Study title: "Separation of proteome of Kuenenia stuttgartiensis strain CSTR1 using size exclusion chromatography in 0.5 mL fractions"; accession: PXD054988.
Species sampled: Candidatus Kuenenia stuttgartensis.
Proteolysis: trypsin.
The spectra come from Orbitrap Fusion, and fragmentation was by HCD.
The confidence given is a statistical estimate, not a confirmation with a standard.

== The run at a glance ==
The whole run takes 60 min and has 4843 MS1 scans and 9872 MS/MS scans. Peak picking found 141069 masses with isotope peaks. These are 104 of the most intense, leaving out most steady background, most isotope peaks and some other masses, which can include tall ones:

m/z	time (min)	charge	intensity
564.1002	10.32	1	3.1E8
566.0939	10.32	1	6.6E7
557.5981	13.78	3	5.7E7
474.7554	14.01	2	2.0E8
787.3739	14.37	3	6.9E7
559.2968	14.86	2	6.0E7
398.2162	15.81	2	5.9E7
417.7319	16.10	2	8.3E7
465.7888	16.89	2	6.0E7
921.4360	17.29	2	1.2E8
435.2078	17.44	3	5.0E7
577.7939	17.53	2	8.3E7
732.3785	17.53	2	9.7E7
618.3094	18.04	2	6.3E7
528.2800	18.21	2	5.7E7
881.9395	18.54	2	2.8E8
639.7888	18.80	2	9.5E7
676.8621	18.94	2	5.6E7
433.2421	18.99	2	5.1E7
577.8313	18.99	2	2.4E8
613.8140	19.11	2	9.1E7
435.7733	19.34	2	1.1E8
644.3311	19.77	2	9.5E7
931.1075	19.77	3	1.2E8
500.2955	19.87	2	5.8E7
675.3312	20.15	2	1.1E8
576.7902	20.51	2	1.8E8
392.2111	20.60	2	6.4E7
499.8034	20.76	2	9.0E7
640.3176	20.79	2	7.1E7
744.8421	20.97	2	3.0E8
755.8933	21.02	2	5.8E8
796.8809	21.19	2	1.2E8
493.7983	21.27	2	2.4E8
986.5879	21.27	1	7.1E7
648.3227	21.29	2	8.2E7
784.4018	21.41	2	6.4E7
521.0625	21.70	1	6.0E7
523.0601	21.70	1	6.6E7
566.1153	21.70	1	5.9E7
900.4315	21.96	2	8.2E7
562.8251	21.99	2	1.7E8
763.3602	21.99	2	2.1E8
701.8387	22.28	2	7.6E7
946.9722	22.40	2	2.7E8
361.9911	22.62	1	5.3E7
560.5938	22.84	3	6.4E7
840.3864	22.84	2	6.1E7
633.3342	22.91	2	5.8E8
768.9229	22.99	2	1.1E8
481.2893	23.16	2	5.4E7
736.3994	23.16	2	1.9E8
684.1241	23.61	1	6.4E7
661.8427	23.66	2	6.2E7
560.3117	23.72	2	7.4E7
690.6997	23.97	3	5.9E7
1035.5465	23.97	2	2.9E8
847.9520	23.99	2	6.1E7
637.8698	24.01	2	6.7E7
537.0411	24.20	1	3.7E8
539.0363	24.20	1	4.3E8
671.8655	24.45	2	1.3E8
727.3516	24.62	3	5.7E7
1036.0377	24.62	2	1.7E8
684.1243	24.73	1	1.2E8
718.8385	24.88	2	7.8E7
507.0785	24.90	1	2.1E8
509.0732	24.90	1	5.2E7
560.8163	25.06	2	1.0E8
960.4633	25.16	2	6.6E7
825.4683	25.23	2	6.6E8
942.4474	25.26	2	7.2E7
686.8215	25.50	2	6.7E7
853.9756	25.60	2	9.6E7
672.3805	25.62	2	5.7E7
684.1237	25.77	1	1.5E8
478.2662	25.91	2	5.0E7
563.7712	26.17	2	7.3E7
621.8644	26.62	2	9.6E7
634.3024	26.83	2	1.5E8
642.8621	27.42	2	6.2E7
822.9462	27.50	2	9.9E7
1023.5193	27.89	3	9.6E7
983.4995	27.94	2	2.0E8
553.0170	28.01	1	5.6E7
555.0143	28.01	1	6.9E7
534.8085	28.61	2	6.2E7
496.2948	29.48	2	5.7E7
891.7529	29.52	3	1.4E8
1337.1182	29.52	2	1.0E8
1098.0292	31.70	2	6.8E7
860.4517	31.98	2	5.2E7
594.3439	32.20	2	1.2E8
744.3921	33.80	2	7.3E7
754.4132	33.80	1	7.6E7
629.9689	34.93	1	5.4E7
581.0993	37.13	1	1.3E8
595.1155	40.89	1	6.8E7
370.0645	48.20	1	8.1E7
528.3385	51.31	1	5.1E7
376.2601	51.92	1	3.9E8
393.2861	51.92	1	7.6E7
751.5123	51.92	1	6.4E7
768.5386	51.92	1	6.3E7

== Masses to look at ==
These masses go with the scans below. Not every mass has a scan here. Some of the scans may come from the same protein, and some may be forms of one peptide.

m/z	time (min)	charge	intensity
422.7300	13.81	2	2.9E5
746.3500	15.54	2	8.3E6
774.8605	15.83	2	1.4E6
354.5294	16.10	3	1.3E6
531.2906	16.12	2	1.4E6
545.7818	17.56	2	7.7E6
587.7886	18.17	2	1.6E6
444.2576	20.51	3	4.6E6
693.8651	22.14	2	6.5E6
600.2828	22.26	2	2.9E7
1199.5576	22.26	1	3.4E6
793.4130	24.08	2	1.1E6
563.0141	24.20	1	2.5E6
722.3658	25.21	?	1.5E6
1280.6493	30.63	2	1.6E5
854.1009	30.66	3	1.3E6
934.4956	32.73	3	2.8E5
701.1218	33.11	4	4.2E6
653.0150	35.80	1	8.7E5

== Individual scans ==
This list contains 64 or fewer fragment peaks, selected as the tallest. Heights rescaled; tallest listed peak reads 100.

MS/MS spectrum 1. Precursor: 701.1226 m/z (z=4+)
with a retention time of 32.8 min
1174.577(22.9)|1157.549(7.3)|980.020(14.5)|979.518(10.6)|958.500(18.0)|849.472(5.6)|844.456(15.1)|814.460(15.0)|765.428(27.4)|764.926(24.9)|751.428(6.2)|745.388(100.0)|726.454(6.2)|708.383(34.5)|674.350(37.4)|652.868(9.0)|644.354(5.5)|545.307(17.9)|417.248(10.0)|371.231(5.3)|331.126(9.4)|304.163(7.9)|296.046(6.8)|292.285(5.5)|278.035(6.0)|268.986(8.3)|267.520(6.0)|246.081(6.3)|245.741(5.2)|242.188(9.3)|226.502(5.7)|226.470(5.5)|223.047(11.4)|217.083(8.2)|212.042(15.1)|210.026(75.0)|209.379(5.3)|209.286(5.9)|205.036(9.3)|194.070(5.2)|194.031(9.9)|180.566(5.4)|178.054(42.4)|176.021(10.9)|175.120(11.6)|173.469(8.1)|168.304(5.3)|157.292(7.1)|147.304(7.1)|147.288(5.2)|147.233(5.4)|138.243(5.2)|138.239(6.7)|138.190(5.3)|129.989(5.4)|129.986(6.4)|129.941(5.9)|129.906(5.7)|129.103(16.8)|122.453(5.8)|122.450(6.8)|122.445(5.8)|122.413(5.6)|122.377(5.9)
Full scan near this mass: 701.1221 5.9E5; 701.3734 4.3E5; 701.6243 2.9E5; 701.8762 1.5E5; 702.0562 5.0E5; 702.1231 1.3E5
Matched peaks: 175.120: y1 | 217.083: int SE | 242.188: b2 | 304.163: y2 | 331.126: int SEN | 371.231: b3 | 417.248: y3 | 545.307: y4 | 644.354: b11^2 | 674.350: y5 | 708.383: b12^2 | 726.454: b6 | 745.388: y6 | 764.926: b13^2 | 765.428: b13^2 isotope | 814.460: b14^2 | 844.456: y7 | 958.500: y8 | 979.518: b17^2 | 980.020: b17^2 isotope | 1157.549: y10-NH3 | 1174.577: y10
Top candidate: IKEINKPETYAQLVSENVAEQLER
Match probability: 99%

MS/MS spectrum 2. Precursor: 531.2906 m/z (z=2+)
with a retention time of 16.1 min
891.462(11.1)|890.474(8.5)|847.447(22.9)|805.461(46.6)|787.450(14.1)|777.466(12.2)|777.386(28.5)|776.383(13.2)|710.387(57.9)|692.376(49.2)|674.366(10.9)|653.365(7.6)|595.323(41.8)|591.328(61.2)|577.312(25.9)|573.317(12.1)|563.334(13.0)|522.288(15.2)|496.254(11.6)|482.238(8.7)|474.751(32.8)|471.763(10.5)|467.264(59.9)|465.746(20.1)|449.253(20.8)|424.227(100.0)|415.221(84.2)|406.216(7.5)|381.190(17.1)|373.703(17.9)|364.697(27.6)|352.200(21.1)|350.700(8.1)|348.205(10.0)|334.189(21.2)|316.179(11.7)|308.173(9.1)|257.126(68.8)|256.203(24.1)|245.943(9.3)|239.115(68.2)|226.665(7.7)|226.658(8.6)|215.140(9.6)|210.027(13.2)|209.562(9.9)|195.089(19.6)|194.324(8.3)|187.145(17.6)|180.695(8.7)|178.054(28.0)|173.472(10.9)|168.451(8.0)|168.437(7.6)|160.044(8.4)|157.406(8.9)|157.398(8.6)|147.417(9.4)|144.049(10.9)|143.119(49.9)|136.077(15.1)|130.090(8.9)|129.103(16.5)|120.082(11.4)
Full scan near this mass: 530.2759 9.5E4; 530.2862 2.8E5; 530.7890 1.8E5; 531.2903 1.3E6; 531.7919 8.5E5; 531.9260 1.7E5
Matched peaks: 187.145: a2 | 195.089: int HG | 215.140: b2 | 239.115: y2-H2O | 257.126: y2 | 334.189: b3-H2O | 348.205: int PLH | 352.200: b3 | 381.190: int HGSV | 415.221: y8-H2O^2 | 424.227: y8^2 | 449.253: y4-H2O | 465.746: y9-H2O^2 | 467.264: y4 | 471.763: b9^2 | 474.751: y9^2 | 496.254: b5 | 522.288: parent-H2O^2 | 577.312: b6-H2O | 595.323: b6 | 653.365: y6 | 674.366: b7-H2O | 692.376: b7 | 710.387: y7 | 777.466: a8 | 787.450: b8-H2O | 805.461: b8 | 847.447: y8
Top candidate: ITHGSVPLHT
Match probability: 99%

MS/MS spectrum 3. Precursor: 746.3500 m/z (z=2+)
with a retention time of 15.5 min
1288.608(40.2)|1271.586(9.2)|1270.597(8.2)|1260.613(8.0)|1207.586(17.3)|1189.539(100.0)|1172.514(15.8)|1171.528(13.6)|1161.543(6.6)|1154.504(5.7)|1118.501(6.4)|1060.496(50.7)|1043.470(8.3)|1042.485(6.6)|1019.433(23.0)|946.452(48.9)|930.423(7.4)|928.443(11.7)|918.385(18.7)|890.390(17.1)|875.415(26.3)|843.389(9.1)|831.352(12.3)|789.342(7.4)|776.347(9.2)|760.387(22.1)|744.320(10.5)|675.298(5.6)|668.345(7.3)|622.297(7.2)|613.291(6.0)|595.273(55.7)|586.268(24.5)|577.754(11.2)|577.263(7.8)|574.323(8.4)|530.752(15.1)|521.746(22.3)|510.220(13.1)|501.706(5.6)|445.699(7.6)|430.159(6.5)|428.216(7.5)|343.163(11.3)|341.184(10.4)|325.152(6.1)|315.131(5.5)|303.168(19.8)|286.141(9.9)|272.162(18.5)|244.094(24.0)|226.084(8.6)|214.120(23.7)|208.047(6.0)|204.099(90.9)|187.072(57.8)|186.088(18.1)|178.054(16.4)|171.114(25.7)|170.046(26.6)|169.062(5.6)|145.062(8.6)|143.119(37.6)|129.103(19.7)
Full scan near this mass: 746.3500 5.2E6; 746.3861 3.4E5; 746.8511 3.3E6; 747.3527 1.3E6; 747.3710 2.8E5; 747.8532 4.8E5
Matched peaks: 143.119: a2 | 171.114: b2 | 186.088: y2-H2O | 187.072: y2-NH3 | 204.099: y2 | 214.120: int VN | 226.084: int NE-H2O | 244.094: int NE | 272.162: b3 | 286.141: y3-NH3 | 303.168: y3 | 315.131: int ANE | 325.152: int NEV-H2O | 341.184: b4-H2O | 343.163: int NEV | 428.216: b5-H2O | 430.159: int EDAN | 521.746: b11-H2O^2 | 530.752: b11^2 | 574.323: b6 | 586.268: b12-H2O^2 | 595.273: b12^2 | 760.387: b8 | 875.415: b9 | 918.385: y9 | 928.443: b10-H2O | 946.452: b10 | 1042.485: b11-H2O | 1043.470: b11-NH3 | 1060.496: b11 | 1161.543: a12 | 1171.528: b12-H2O | 1172.514: b12-NH3 | 1189.539: b12 | 1260.613: a13 | 1270.597: b13-H2O | 1271.586: b13-NH3 | 1288.608: b13
Top candidate: GLTSSKGEDANEVNA
Match probability: 99%

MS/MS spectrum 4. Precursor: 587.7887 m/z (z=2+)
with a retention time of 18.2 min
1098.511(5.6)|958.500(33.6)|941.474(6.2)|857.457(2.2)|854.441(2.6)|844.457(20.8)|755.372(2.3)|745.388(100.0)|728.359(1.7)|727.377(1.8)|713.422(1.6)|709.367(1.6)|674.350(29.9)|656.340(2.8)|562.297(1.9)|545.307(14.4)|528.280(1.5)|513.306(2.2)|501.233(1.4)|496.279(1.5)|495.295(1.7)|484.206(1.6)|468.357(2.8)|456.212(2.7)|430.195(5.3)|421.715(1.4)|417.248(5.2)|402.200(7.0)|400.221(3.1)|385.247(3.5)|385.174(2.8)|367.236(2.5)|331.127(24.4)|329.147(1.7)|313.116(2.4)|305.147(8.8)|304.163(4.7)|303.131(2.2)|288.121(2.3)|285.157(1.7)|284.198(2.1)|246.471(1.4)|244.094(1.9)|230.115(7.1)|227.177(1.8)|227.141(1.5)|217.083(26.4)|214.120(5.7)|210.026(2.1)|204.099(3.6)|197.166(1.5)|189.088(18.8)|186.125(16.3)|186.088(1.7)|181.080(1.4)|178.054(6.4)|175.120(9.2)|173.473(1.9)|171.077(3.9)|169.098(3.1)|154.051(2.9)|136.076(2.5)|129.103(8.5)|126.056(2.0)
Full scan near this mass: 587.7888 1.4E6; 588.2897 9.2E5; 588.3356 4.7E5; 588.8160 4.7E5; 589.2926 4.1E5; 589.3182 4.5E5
Relative to scan 1, this peptide measures about 1626.90 Da lighter. Recurring here: scan 1's y1, y2, y3, y4, y5, y6, y7 and y8.
Matched peaks: 175.120: y1 | 186.125: int NV-CO | 189.088: a2 | 214.120: int NV | 217.083: b2 | 244.094: int EN | 285.157: int NVA | 303.131: a3 | 304.163: y2 | 313.116: b3-H2O | 329.147: int AEQ | 331.127: b3 | 400.221: y3-NH3 | 402.200: a4 | 417.248: y3 | 430.195: b4 | 484.206: b5-NH3 | 501.233: b5 | 528.280: y4-NH3 | 545.307: y4 | 656.340: y5-H2O | 674.350: y5 | 727.377: y6-H2O | 728.359: y6-NH3 | 745.388: y6 | 844.457: y7 | 941.474: y8-NH3 | 958.500: y8
Top candidate: SENVAEQLER
Match probability: 99%

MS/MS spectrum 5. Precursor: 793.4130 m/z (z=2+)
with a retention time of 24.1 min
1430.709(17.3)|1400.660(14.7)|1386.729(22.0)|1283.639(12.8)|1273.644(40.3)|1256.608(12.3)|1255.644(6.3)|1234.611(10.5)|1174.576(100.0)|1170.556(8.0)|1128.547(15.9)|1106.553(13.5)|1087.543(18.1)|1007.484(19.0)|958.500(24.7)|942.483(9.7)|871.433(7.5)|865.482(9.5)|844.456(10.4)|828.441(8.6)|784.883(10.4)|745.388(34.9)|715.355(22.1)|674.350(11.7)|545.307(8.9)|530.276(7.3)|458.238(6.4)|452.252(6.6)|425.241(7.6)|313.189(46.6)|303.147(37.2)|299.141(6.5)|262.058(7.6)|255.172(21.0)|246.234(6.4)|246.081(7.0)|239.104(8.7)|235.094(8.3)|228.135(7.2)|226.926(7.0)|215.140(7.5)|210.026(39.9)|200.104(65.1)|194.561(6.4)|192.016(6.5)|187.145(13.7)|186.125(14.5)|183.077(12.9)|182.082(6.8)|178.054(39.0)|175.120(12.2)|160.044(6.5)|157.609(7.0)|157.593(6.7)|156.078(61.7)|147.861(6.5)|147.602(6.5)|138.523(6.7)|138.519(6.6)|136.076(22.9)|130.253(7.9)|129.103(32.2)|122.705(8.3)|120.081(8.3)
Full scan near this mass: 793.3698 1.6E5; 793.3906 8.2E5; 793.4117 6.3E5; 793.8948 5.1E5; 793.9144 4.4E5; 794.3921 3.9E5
Compared with scan 4, this peptide measures about 411.25 Da heavier. Recurring here: scan 4's y1, y4, y5, y6, y7 and y8.
Matched peaks: 175.120: y1 | 183.077: b2-NH3 | 200.104: b2 | 313.189: b3 | 545.307: y4 | 674.350: y5 | 745.388: y6 | 844.456: y7 | 958.500: y8 | 1087.543: y9 | 1174.576: y10 | 1255.644: y11-H2O | 1256.608: y11-NH3 | 1273.644: y11 | 1386.729: y12
Top candidate: AQLVSENVAEQLER
Match probability: 99%

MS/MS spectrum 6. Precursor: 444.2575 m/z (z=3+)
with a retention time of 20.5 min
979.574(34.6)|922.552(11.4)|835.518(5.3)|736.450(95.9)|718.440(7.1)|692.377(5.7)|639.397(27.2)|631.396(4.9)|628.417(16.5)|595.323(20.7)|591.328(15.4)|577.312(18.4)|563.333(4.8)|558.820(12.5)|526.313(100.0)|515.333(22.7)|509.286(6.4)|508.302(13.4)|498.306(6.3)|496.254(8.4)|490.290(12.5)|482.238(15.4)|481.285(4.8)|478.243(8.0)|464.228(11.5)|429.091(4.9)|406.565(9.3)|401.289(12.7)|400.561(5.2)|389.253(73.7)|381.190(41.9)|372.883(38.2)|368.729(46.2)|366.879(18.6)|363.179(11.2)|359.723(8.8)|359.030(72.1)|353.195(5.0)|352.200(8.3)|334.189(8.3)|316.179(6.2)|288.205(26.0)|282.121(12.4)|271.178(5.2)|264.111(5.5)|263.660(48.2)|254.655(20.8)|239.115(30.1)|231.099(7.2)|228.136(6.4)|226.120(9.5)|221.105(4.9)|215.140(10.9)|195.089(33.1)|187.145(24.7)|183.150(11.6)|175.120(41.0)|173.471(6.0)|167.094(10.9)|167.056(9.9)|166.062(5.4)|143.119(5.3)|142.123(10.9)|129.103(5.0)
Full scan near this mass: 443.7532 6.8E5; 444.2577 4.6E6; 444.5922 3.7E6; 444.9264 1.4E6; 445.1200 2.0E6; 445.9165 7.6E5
Against scan 2, the neutral mass is about 269.18 Da heavier. Recurring here: that scan's b2, b3, b5, b6 and b7. Moved by the same mass, divided by the ion's charge: that scan's y2 to 526.313 (y4 here), y4 to 736.450 (y6 here), y6 to 922.552 (y8 here), y7 to 979.574 (y9 here), y8^2 to 558.820 (y10^2 here).
Matched peaks: 167.094: int HG-CO | 175.120: y1 | 187.145: a2 | 195.089: int HG | 215.140: b2 | 221.105: int TH-H2O | 239.115: int TH | 254.655: y4-H2O^2 | 263.660: y4^2 | 264.111: int HGS-H2O | 271.178: y2-NH3 | 282.121: int HGS | 288.205: y2 | 334.189: b3-H2O | 352.200: b3 | 359.723: y6-H2O^2 | 368.729: y6^2 | 372.883: y10^3 | 381.190: int HGSV | 389.253: y3 | 406.565: y11^3 | 478.243: b5-H2O | 481.285: y9-H2O^2 | 490.290: y9^2 | 496.254: b5 | 508.302: y4-H2O | 509.286: y4-NH3 | 526.313: y4 | 558.820: y10^2 | 577.312: b6-H2O | 595.323: b6 | 639.397: y5 | 692.377: b7 | 718.440: y6-H2O | 736.450: y6 | 835.518: y7 | 922.552: y8 | 979.574: y9
Top candidate: ITHGSVPLHTLR
Match probability: 99%

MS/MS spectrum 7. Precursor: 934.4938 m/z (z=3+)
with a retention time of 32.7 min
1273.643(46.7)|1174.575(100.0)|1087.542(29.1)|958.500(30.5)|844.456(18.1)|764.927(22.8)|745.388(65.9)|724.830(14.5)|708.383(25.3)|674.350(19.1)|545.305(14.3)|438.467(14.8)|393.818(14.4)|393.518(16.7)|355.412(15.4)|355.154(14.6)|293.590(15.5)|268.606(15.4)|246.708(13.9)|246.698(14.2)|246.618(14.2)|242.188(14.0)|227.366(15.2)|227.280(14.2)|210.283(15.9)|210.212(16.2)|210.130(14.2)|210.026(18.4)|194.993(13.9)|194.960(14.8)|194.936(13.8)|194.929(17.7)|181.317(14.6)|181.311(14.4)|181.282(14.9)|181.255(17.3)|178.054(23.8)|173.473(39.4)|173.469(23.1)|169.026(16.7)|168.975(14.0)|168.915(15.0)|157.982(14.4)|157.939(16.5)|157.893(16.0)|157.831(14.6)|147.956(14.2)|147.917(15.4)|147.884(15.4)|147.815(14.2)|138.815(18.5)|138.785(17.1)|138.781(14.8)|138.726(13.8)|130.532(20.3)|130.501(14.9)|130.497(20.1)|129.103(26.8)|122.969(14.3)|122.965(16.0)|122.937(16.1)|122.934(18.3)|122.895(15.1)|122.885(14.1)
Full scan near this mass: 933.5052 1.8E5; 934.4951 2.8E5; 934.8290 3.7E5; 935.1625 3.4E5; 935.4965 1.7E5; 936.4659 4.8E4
Same neutral mass as scan 1, at another charge and at about the same time. The peaks in common include that scan's b12^2, b13^2, y4, y5, y6, y7, y8 and y10.
Matched peaks: 242.188: b2 | 545.305: y4 | 674.350: y5 | 708.383: b12^2 | 745.388: y6 | 764.927: b13^2 | 844.456: y7 | 958.500: y8 | 1087.542: y9 | 1174.575: y10 | 1273.643: y11
Top candidate: IKEINKPETYAQLVSENVAEQLER
Match probability: 90%

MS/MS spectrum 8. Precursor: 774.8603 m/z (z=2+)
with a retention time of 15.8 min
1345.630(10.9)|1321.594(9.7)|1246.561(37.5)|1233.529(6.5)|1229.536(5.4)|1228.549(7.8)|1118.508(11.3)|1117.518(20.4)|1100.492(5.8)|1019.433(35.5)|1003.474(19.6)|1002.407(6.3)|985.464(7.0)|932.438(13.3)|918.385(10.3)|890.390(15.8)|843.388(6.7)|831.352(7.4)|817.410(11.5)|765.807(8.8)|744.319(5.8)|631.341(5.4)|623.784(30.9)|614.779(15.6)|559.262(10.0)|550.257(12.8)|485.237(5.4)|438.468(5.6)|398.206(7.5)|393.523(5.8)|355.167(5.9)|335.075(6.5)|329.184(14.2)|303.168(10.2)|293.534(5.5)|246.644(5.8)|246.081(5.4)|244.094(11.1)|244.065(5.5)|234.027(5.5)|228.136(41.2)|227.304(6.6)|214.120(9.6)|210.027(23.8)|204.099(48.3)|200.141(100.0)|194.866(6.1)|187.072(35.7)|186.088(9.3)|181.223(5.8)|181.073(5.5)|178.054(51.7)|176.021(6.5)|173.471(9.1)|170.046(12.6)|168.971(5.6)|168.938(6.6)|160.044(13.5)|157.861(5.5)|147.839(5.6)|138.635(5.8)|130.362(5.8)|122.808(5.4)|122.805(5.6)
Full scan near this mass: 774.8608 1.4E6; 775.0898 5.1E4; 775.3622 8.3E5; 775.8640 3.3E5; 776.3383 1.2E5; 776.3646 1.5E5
Compared with scan 3, the neutral mass is about 57.02 Da heavier. The peaks in common include that scan's y2, y3 and y9. Moved by the same mass: scan 3's b2 to 228.136, b3 to 329.184, b6 to 631.341, b8 to 817.410, b9 to 932.438.
Matched peaks: 186.088: y2-H2O | 187.072: y2-NH3 | 200.141: a2 | 204.099: y2 | 214.120: int VN | 228.136: b2 | 244.094: int NE | 303.168: y3 | 329.184: b3 | 398.206: b4-H2O | 485.237: b5-H2O | 550.257: b11-H2O^2 | 559.262: b11^2 | 614.779: b12-H2O^2 | 623.784: b12^2 | 631.341: b6 | 817.410: b8 | 918.385: y9 | 932.438: b9 | 985.464: b10-H2O | 1003.474: b10 | 1100.492: b11-NH3 | 1117.518: b11 | 1228.549: b12-H2O | 1229.536: b12-NH3 | 1246.561: b12 | 1321.594: y13 | 1345.630: b13
Top candidate: [+57.0215]-GLTSSKGEDANEVNA
Match probability: 65%

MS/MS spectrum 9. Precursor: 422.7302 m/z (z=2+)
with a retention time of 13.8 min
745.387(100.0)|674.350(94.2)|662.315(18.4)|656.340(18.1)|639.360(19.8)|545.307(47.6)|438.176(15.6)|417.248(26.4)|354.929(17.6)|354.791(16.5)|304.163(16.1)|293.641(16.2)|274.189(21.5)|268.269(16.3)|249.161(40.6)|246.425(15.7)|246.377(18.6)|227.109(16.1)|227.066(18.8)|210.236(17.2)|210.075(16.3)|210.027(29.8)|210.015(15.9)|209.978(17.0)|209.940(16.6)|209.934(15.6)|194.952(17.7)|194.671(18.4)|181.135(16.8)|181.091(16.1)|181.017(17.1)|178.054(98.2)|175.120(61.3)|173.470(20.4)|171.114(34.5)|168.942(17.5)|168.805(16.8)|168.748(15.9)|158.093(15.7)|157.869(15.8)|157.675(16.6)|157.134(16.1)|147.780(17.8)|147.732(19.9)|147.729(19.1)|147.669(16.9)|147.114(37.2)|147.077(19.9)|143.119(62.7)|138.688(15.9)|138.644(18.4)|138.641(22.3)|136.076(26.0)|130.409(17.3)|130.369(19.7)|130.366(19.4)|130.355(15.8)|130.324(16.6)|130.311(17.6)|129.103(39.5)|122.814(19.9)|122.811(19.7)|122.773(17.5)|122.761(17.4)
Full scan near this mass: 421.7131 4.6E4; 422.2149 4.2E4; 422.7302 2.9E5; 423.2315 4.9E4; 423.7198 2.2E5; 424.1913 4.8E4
Against scan 4, this peptide measures about 330.12 Da lighter. The peaks in common include scan 4's y1, y2, y3, y4, y5 and y6. Moved by the same mass: that scan's b5 to 171.114 (b2 here).
Matched peaks: 143.119: a2 | 158.093: y1-NH3 | 171.114: b2 | 175.120: y1 | 304.163: y2 | 417.248: y3 | 545.307: y4 | 656.340: y5-H2O | 674.350: y5 | 745.387: y6
Top candidate: VAEQLER
Match probability: 99%

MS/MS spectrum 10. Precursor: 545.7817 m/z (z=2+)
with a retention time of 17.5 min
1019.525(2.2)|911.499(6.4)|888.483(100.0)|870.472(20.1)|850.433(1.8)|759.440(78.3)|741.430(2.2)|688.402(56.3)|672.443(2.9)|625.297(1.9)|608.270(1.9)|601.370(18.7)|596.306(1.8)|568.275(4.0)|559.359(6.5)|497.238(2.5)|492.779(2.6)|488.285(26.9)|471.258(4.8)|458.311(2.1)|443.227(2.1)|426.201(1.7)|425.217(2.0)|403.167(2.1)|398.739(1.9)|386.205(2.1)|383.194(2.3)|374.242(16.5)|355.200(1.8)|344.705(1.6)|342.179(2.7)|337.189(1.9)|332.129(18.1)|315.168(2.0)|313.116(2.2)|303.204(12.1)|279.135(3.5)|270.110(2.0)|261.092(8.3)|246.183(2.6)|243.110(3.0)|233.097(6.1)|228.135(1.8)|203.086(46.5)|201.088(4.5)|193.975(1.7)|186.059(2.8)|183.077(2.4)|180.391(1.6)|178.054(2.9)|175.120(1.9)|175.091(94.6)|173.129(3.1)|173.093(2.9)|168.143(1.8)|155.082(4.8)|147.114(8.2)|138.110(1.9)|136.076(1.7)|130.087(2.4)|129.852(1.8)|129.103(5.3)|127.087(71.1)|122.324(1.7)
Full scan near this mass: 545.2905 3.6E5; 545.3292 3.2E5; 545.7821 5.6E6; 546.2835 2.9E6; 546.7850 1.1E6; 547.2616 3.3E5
Matched peaks: 129.103: y1-H2O | 130.087: y1-NH3 | 147.114: y1 | 173.093: int EA-CO | 175.091: a2 | 183.077: int EA-H2O | 201.088: int EA | 203.086: b2 | 228.135: int LN | 233.097: int ME-CO | 243.110: int NAG | 246.183: y2 | 261.092: int ME | 303.204: y3 | 315.168: int SLN | 332.129: b3 | 342.179: int NAGV | 344.705: y7^2 | 374.242: y4 | 386.205: int ASLN | 403.167: b4 | 471.258: y5-NH3 | 488.285: y5 | 601.370: y6 | 688.402: y7 | 741.430: y8-H2O | 759.440: y8 | 870.472: y9-H2O | 888.483: y9 | 1019.525: y10
Top candidate: AMEASLNAGVK
Match probability: 99%

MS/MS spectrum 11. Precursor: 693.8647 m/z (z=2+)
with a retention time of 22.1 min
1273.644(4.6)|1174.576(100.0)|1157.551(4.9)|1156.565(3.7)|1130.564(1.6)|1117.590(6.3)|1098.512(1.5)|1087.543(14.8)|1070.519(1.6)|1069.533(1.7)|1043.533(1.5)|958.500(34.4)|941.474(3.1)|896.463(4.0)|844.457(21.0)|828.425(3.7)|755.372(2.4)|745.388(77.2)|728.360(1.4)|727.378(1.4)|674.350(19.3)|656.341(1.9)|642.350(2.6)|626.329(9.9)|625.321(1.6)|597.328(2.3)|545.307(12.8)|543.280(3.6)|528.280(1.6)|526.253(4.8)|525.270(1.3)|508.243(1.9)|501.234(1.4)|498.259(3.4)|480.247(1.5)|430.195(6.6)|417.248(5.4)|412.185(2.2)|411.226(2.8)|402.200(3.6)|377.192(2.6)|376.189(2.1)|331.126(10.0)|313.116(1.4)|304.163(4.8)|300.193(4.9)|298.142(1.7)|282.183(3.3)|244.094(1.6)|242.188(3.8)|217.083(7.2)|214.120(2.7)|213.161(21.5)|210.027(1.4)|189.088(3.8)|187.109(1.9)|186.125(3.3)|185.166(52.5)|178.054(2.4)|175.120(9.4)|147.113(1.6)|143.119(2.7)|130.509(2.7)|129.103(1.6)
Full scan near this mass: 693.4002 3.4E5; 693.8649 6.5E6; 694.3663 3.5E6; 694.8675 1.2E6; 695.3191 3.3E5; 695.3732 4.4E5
Against scan 5, this peptide measures about 199.10 Da lighter. Recurring here: scan 5's y4, y5, y6, y7, y8, y9, y10 and y11.
Matched peaks: 175.120: y1 | 185.166: a2 | 186.125: int NV-CO | 187.109: int VS | 189.088: int SE-CO | 213.161: b2 | 214.120: int NV | 217.083: int SE | 244.094: int EN | 282.183: b3-H2O | 300.193: b3 | 304.163: y2 | 313.116: int SEN-H2O | 331.126: int SEN | 411.226: b4-H2O | 417.248: y3 | 430.195: int VSEN | 525.270: b5-H2O | 526.253: b5-NH3 | 528.280: y4-NH3 | 543.280: b5 | 545.307: y4 | 625.321: b6-NH3 | 642.350: b6 | 656.341: y5-H2O | 674.350: y5 | 727.378: y6-H2O | 728.360: y6-NH3 | 745.388: y6 | 844.457: y7 | 941.474: y8-NH3 | 958.500: y8 | 1069.533: y9-H2O | 1070.519: y9-NH3 | 1087.543: y9 | 1156.565: y10-H2O | 1157.551: y10-NH3 | 1174.576: y10 | 1273.644: y11
Top candidate: LVSENVAEQLER
Match probability: 99%

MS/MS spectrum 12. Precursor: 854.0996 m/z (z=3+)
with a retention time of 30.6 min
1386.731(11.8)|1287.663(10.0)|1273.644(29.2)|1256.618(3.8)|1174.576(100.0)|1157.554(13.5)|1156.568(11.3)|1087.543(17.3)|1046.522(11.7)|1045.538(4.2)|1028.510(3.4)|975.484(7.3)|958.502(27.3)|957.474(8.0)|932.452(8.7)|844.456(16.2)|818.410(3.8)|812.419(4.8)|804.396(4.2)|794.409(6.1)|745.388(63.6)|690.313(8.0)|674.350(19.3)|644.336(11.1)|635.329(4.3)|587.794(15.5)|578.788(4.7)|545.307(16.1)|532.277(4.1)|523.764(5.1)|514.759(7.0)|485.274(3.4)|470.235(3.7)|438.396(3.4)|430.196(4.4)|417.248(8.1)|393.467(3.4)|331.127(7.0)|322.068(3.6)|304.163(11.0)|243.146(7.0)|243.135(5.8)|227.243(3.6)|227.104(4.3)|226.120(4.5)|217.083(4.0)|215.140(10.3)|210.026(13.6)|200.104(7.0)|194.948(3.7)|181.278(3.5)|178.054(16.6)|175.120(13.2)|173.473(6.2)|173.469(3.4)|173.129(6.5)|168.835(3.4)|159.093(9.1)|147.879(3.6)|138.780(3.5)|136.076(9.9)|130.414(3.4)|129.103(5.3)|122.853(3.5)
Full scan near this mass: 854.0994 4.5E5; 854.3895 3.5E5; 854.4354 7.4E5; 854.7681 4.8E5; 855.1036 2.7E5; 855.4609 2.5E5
Compared with scan 7, this peptide measures about 241.18 Da lighter. The peaks in common include scan 7's y4, y5, y6, y7, y8, y9 and y11. Shifted by that mass, divided by the ion's charge: that scan's b12^2 to 587.794 (b10^2 here), b13^2 to 644.336 (b11^2 here).
Matched peaks: 136.076: immonium Y | 175.120: y1 | 200.104: int AQ | 215.140: a2 | 217.083: int SE | 227.104: int PE | 243.135: b2 | 243.146: int NK | 304.163: y2 | 331.127: int SEN | 417.248: y3 | 430.196: int VSEN | 485.274: b4 | 514.759: b9-H2O^2 | 523.764: b9^2 | 545.307: y4 | 578.788: b10-H2O^2 | 587.794: b10^2 | 635.329: b11-H2O^2 | 644.336: b11^2 | 674.350: y5 | 690.313: int PETYAQ | 745.388: y6 | 794.409: b7-H2O | 812.419: b7 | 844.456: y7 | 957.474: b8-H2O | 958.502: y8 | 975.484: b8 | 1028.510: b9-H2O | 1046.522: b9 | 1087.543: y9 | 1156.568: b10-H2O | 1157.554: b10-NH3 | 1174.576: b10 | 1256.618: y11-NH3 | 1273.644: y11 | 1287.663: b11 | 1386.731: b12
Top candidate: EINKPETYAQLVSENVAEQLER
Match probability: 99%

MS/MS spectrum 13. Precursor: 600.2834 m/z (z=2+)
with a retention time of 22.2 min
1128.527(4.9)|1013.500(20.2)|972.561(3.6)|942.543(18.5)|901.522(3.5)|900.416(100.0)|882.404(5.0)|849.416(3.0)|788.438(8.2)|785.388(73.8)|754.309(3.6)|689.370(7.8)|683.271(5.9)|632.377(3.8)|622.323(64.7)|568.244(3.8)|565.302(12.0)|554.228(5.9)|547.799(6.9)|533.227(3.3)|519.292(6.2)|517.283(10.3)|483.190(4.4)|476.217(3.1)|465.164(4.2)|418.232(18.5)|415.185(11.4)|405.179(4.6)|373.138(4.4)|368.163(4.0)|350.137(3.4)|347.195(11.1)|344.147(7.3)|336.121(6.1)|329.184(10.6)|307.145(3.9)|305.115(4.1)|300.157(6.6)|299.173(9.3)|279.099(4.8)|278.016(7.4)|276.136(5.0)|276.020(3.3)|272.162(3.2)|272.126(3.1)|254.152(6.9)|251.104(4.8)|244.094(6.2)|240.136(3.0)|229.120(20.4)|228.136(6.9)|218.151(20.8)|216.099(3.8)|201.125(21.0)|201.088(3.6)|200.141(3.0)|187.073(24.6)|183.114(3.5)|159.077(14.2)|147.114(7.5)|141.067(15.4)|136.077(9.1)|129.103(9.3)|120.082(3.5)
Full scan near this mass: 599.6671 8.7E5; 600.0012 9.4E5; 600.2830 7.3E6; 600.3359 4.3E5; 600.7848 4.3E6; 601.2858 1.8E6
Matched peaks: 120.082: immonium F | 129.103: y1-H2O | 136.077: immonium Y | 147.114: y1 | 159.077: a2 | 187.073: b2 | 200.141: y2-H2O | 201.088: int AE | 201.125: y2-NH3 | 218.151: y2 | 229.120: int DI | 251.104: int DY-CO | 272.126: int AEA | 272.162: a3 | 276.136: int GFA | 279.099: int DY | 300.157: b3 | 329.184: y3-H2O | 336.121: int DYG | 344.147: int DID | 347.195: y3 | 368.163: int YGF | 405.179: int GFAE | 415.185: b4 | 418.232: y4 | 483.190: int DYGF | 565.302: y5 | 622.323: y6 | 785.388: y7 | 882.404: y8-H2O | 900.416: y8 | 1013.500: y9 | 1128.527: y10
Top candidate: ADIDYGFAEAK
Match probability: 99%

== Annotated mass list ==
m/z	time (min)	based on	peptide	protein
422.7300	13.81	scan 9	VAEQLER	rpsC
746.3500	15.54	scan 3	GLTSSKGEDANEVNA	rpsC
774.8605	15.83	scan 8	[+57.0215]-GLTSSKGEDANEVNA (uncertain)	rpsC, if the peptide is right
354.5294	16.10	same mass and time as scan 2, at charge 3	ITHGSVPLHT	rpsC
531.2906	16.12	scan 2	ITHGSVPLHT	rpsC
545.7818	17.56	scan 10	AMEASLNAGVK	rpsC
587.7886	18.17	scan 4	SENVAEQLER	rpsC
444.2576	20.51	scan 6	ITHGSVPLHTLR	rpsC
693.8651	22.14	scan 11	LVSENVAEQLER	rpsC
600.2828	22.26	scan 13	ADIDYGFAEAK	rpsC
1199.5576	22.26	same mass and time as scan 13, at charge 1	ADIDYGFAEAK	rpsC
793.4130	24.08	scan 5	AQLVSENVAEQLER	rpsC
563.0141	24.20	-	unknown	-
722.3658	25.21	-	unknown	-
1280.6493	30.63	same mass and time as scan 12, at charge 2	EINKPETYAQLVSENVAEQLER	rpsC
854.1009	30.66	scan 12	EINKPETYAQLVSENVAEQLER	rpsC
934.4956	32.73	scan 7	IKEINKPETYAQLVSENVAEQLER	rpsC
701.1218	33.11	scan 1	IKEINKPETYAQLVSENVAEQLER	rpsC
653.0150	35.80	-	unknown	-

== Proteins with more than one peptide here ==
- Scans 1, 2, 3, 4, 5, 6, 7, 9, 10, 11, 12 and 13: 11 peptides of Small ribosomal subunit protein uS3 (rpsC, Q1Q151, Kuenenia stuttgartiensis). These scans cover residues 103-126, 137-147, 168-190 and 205-219 of its 219 residues. Scan 8 may belong here too.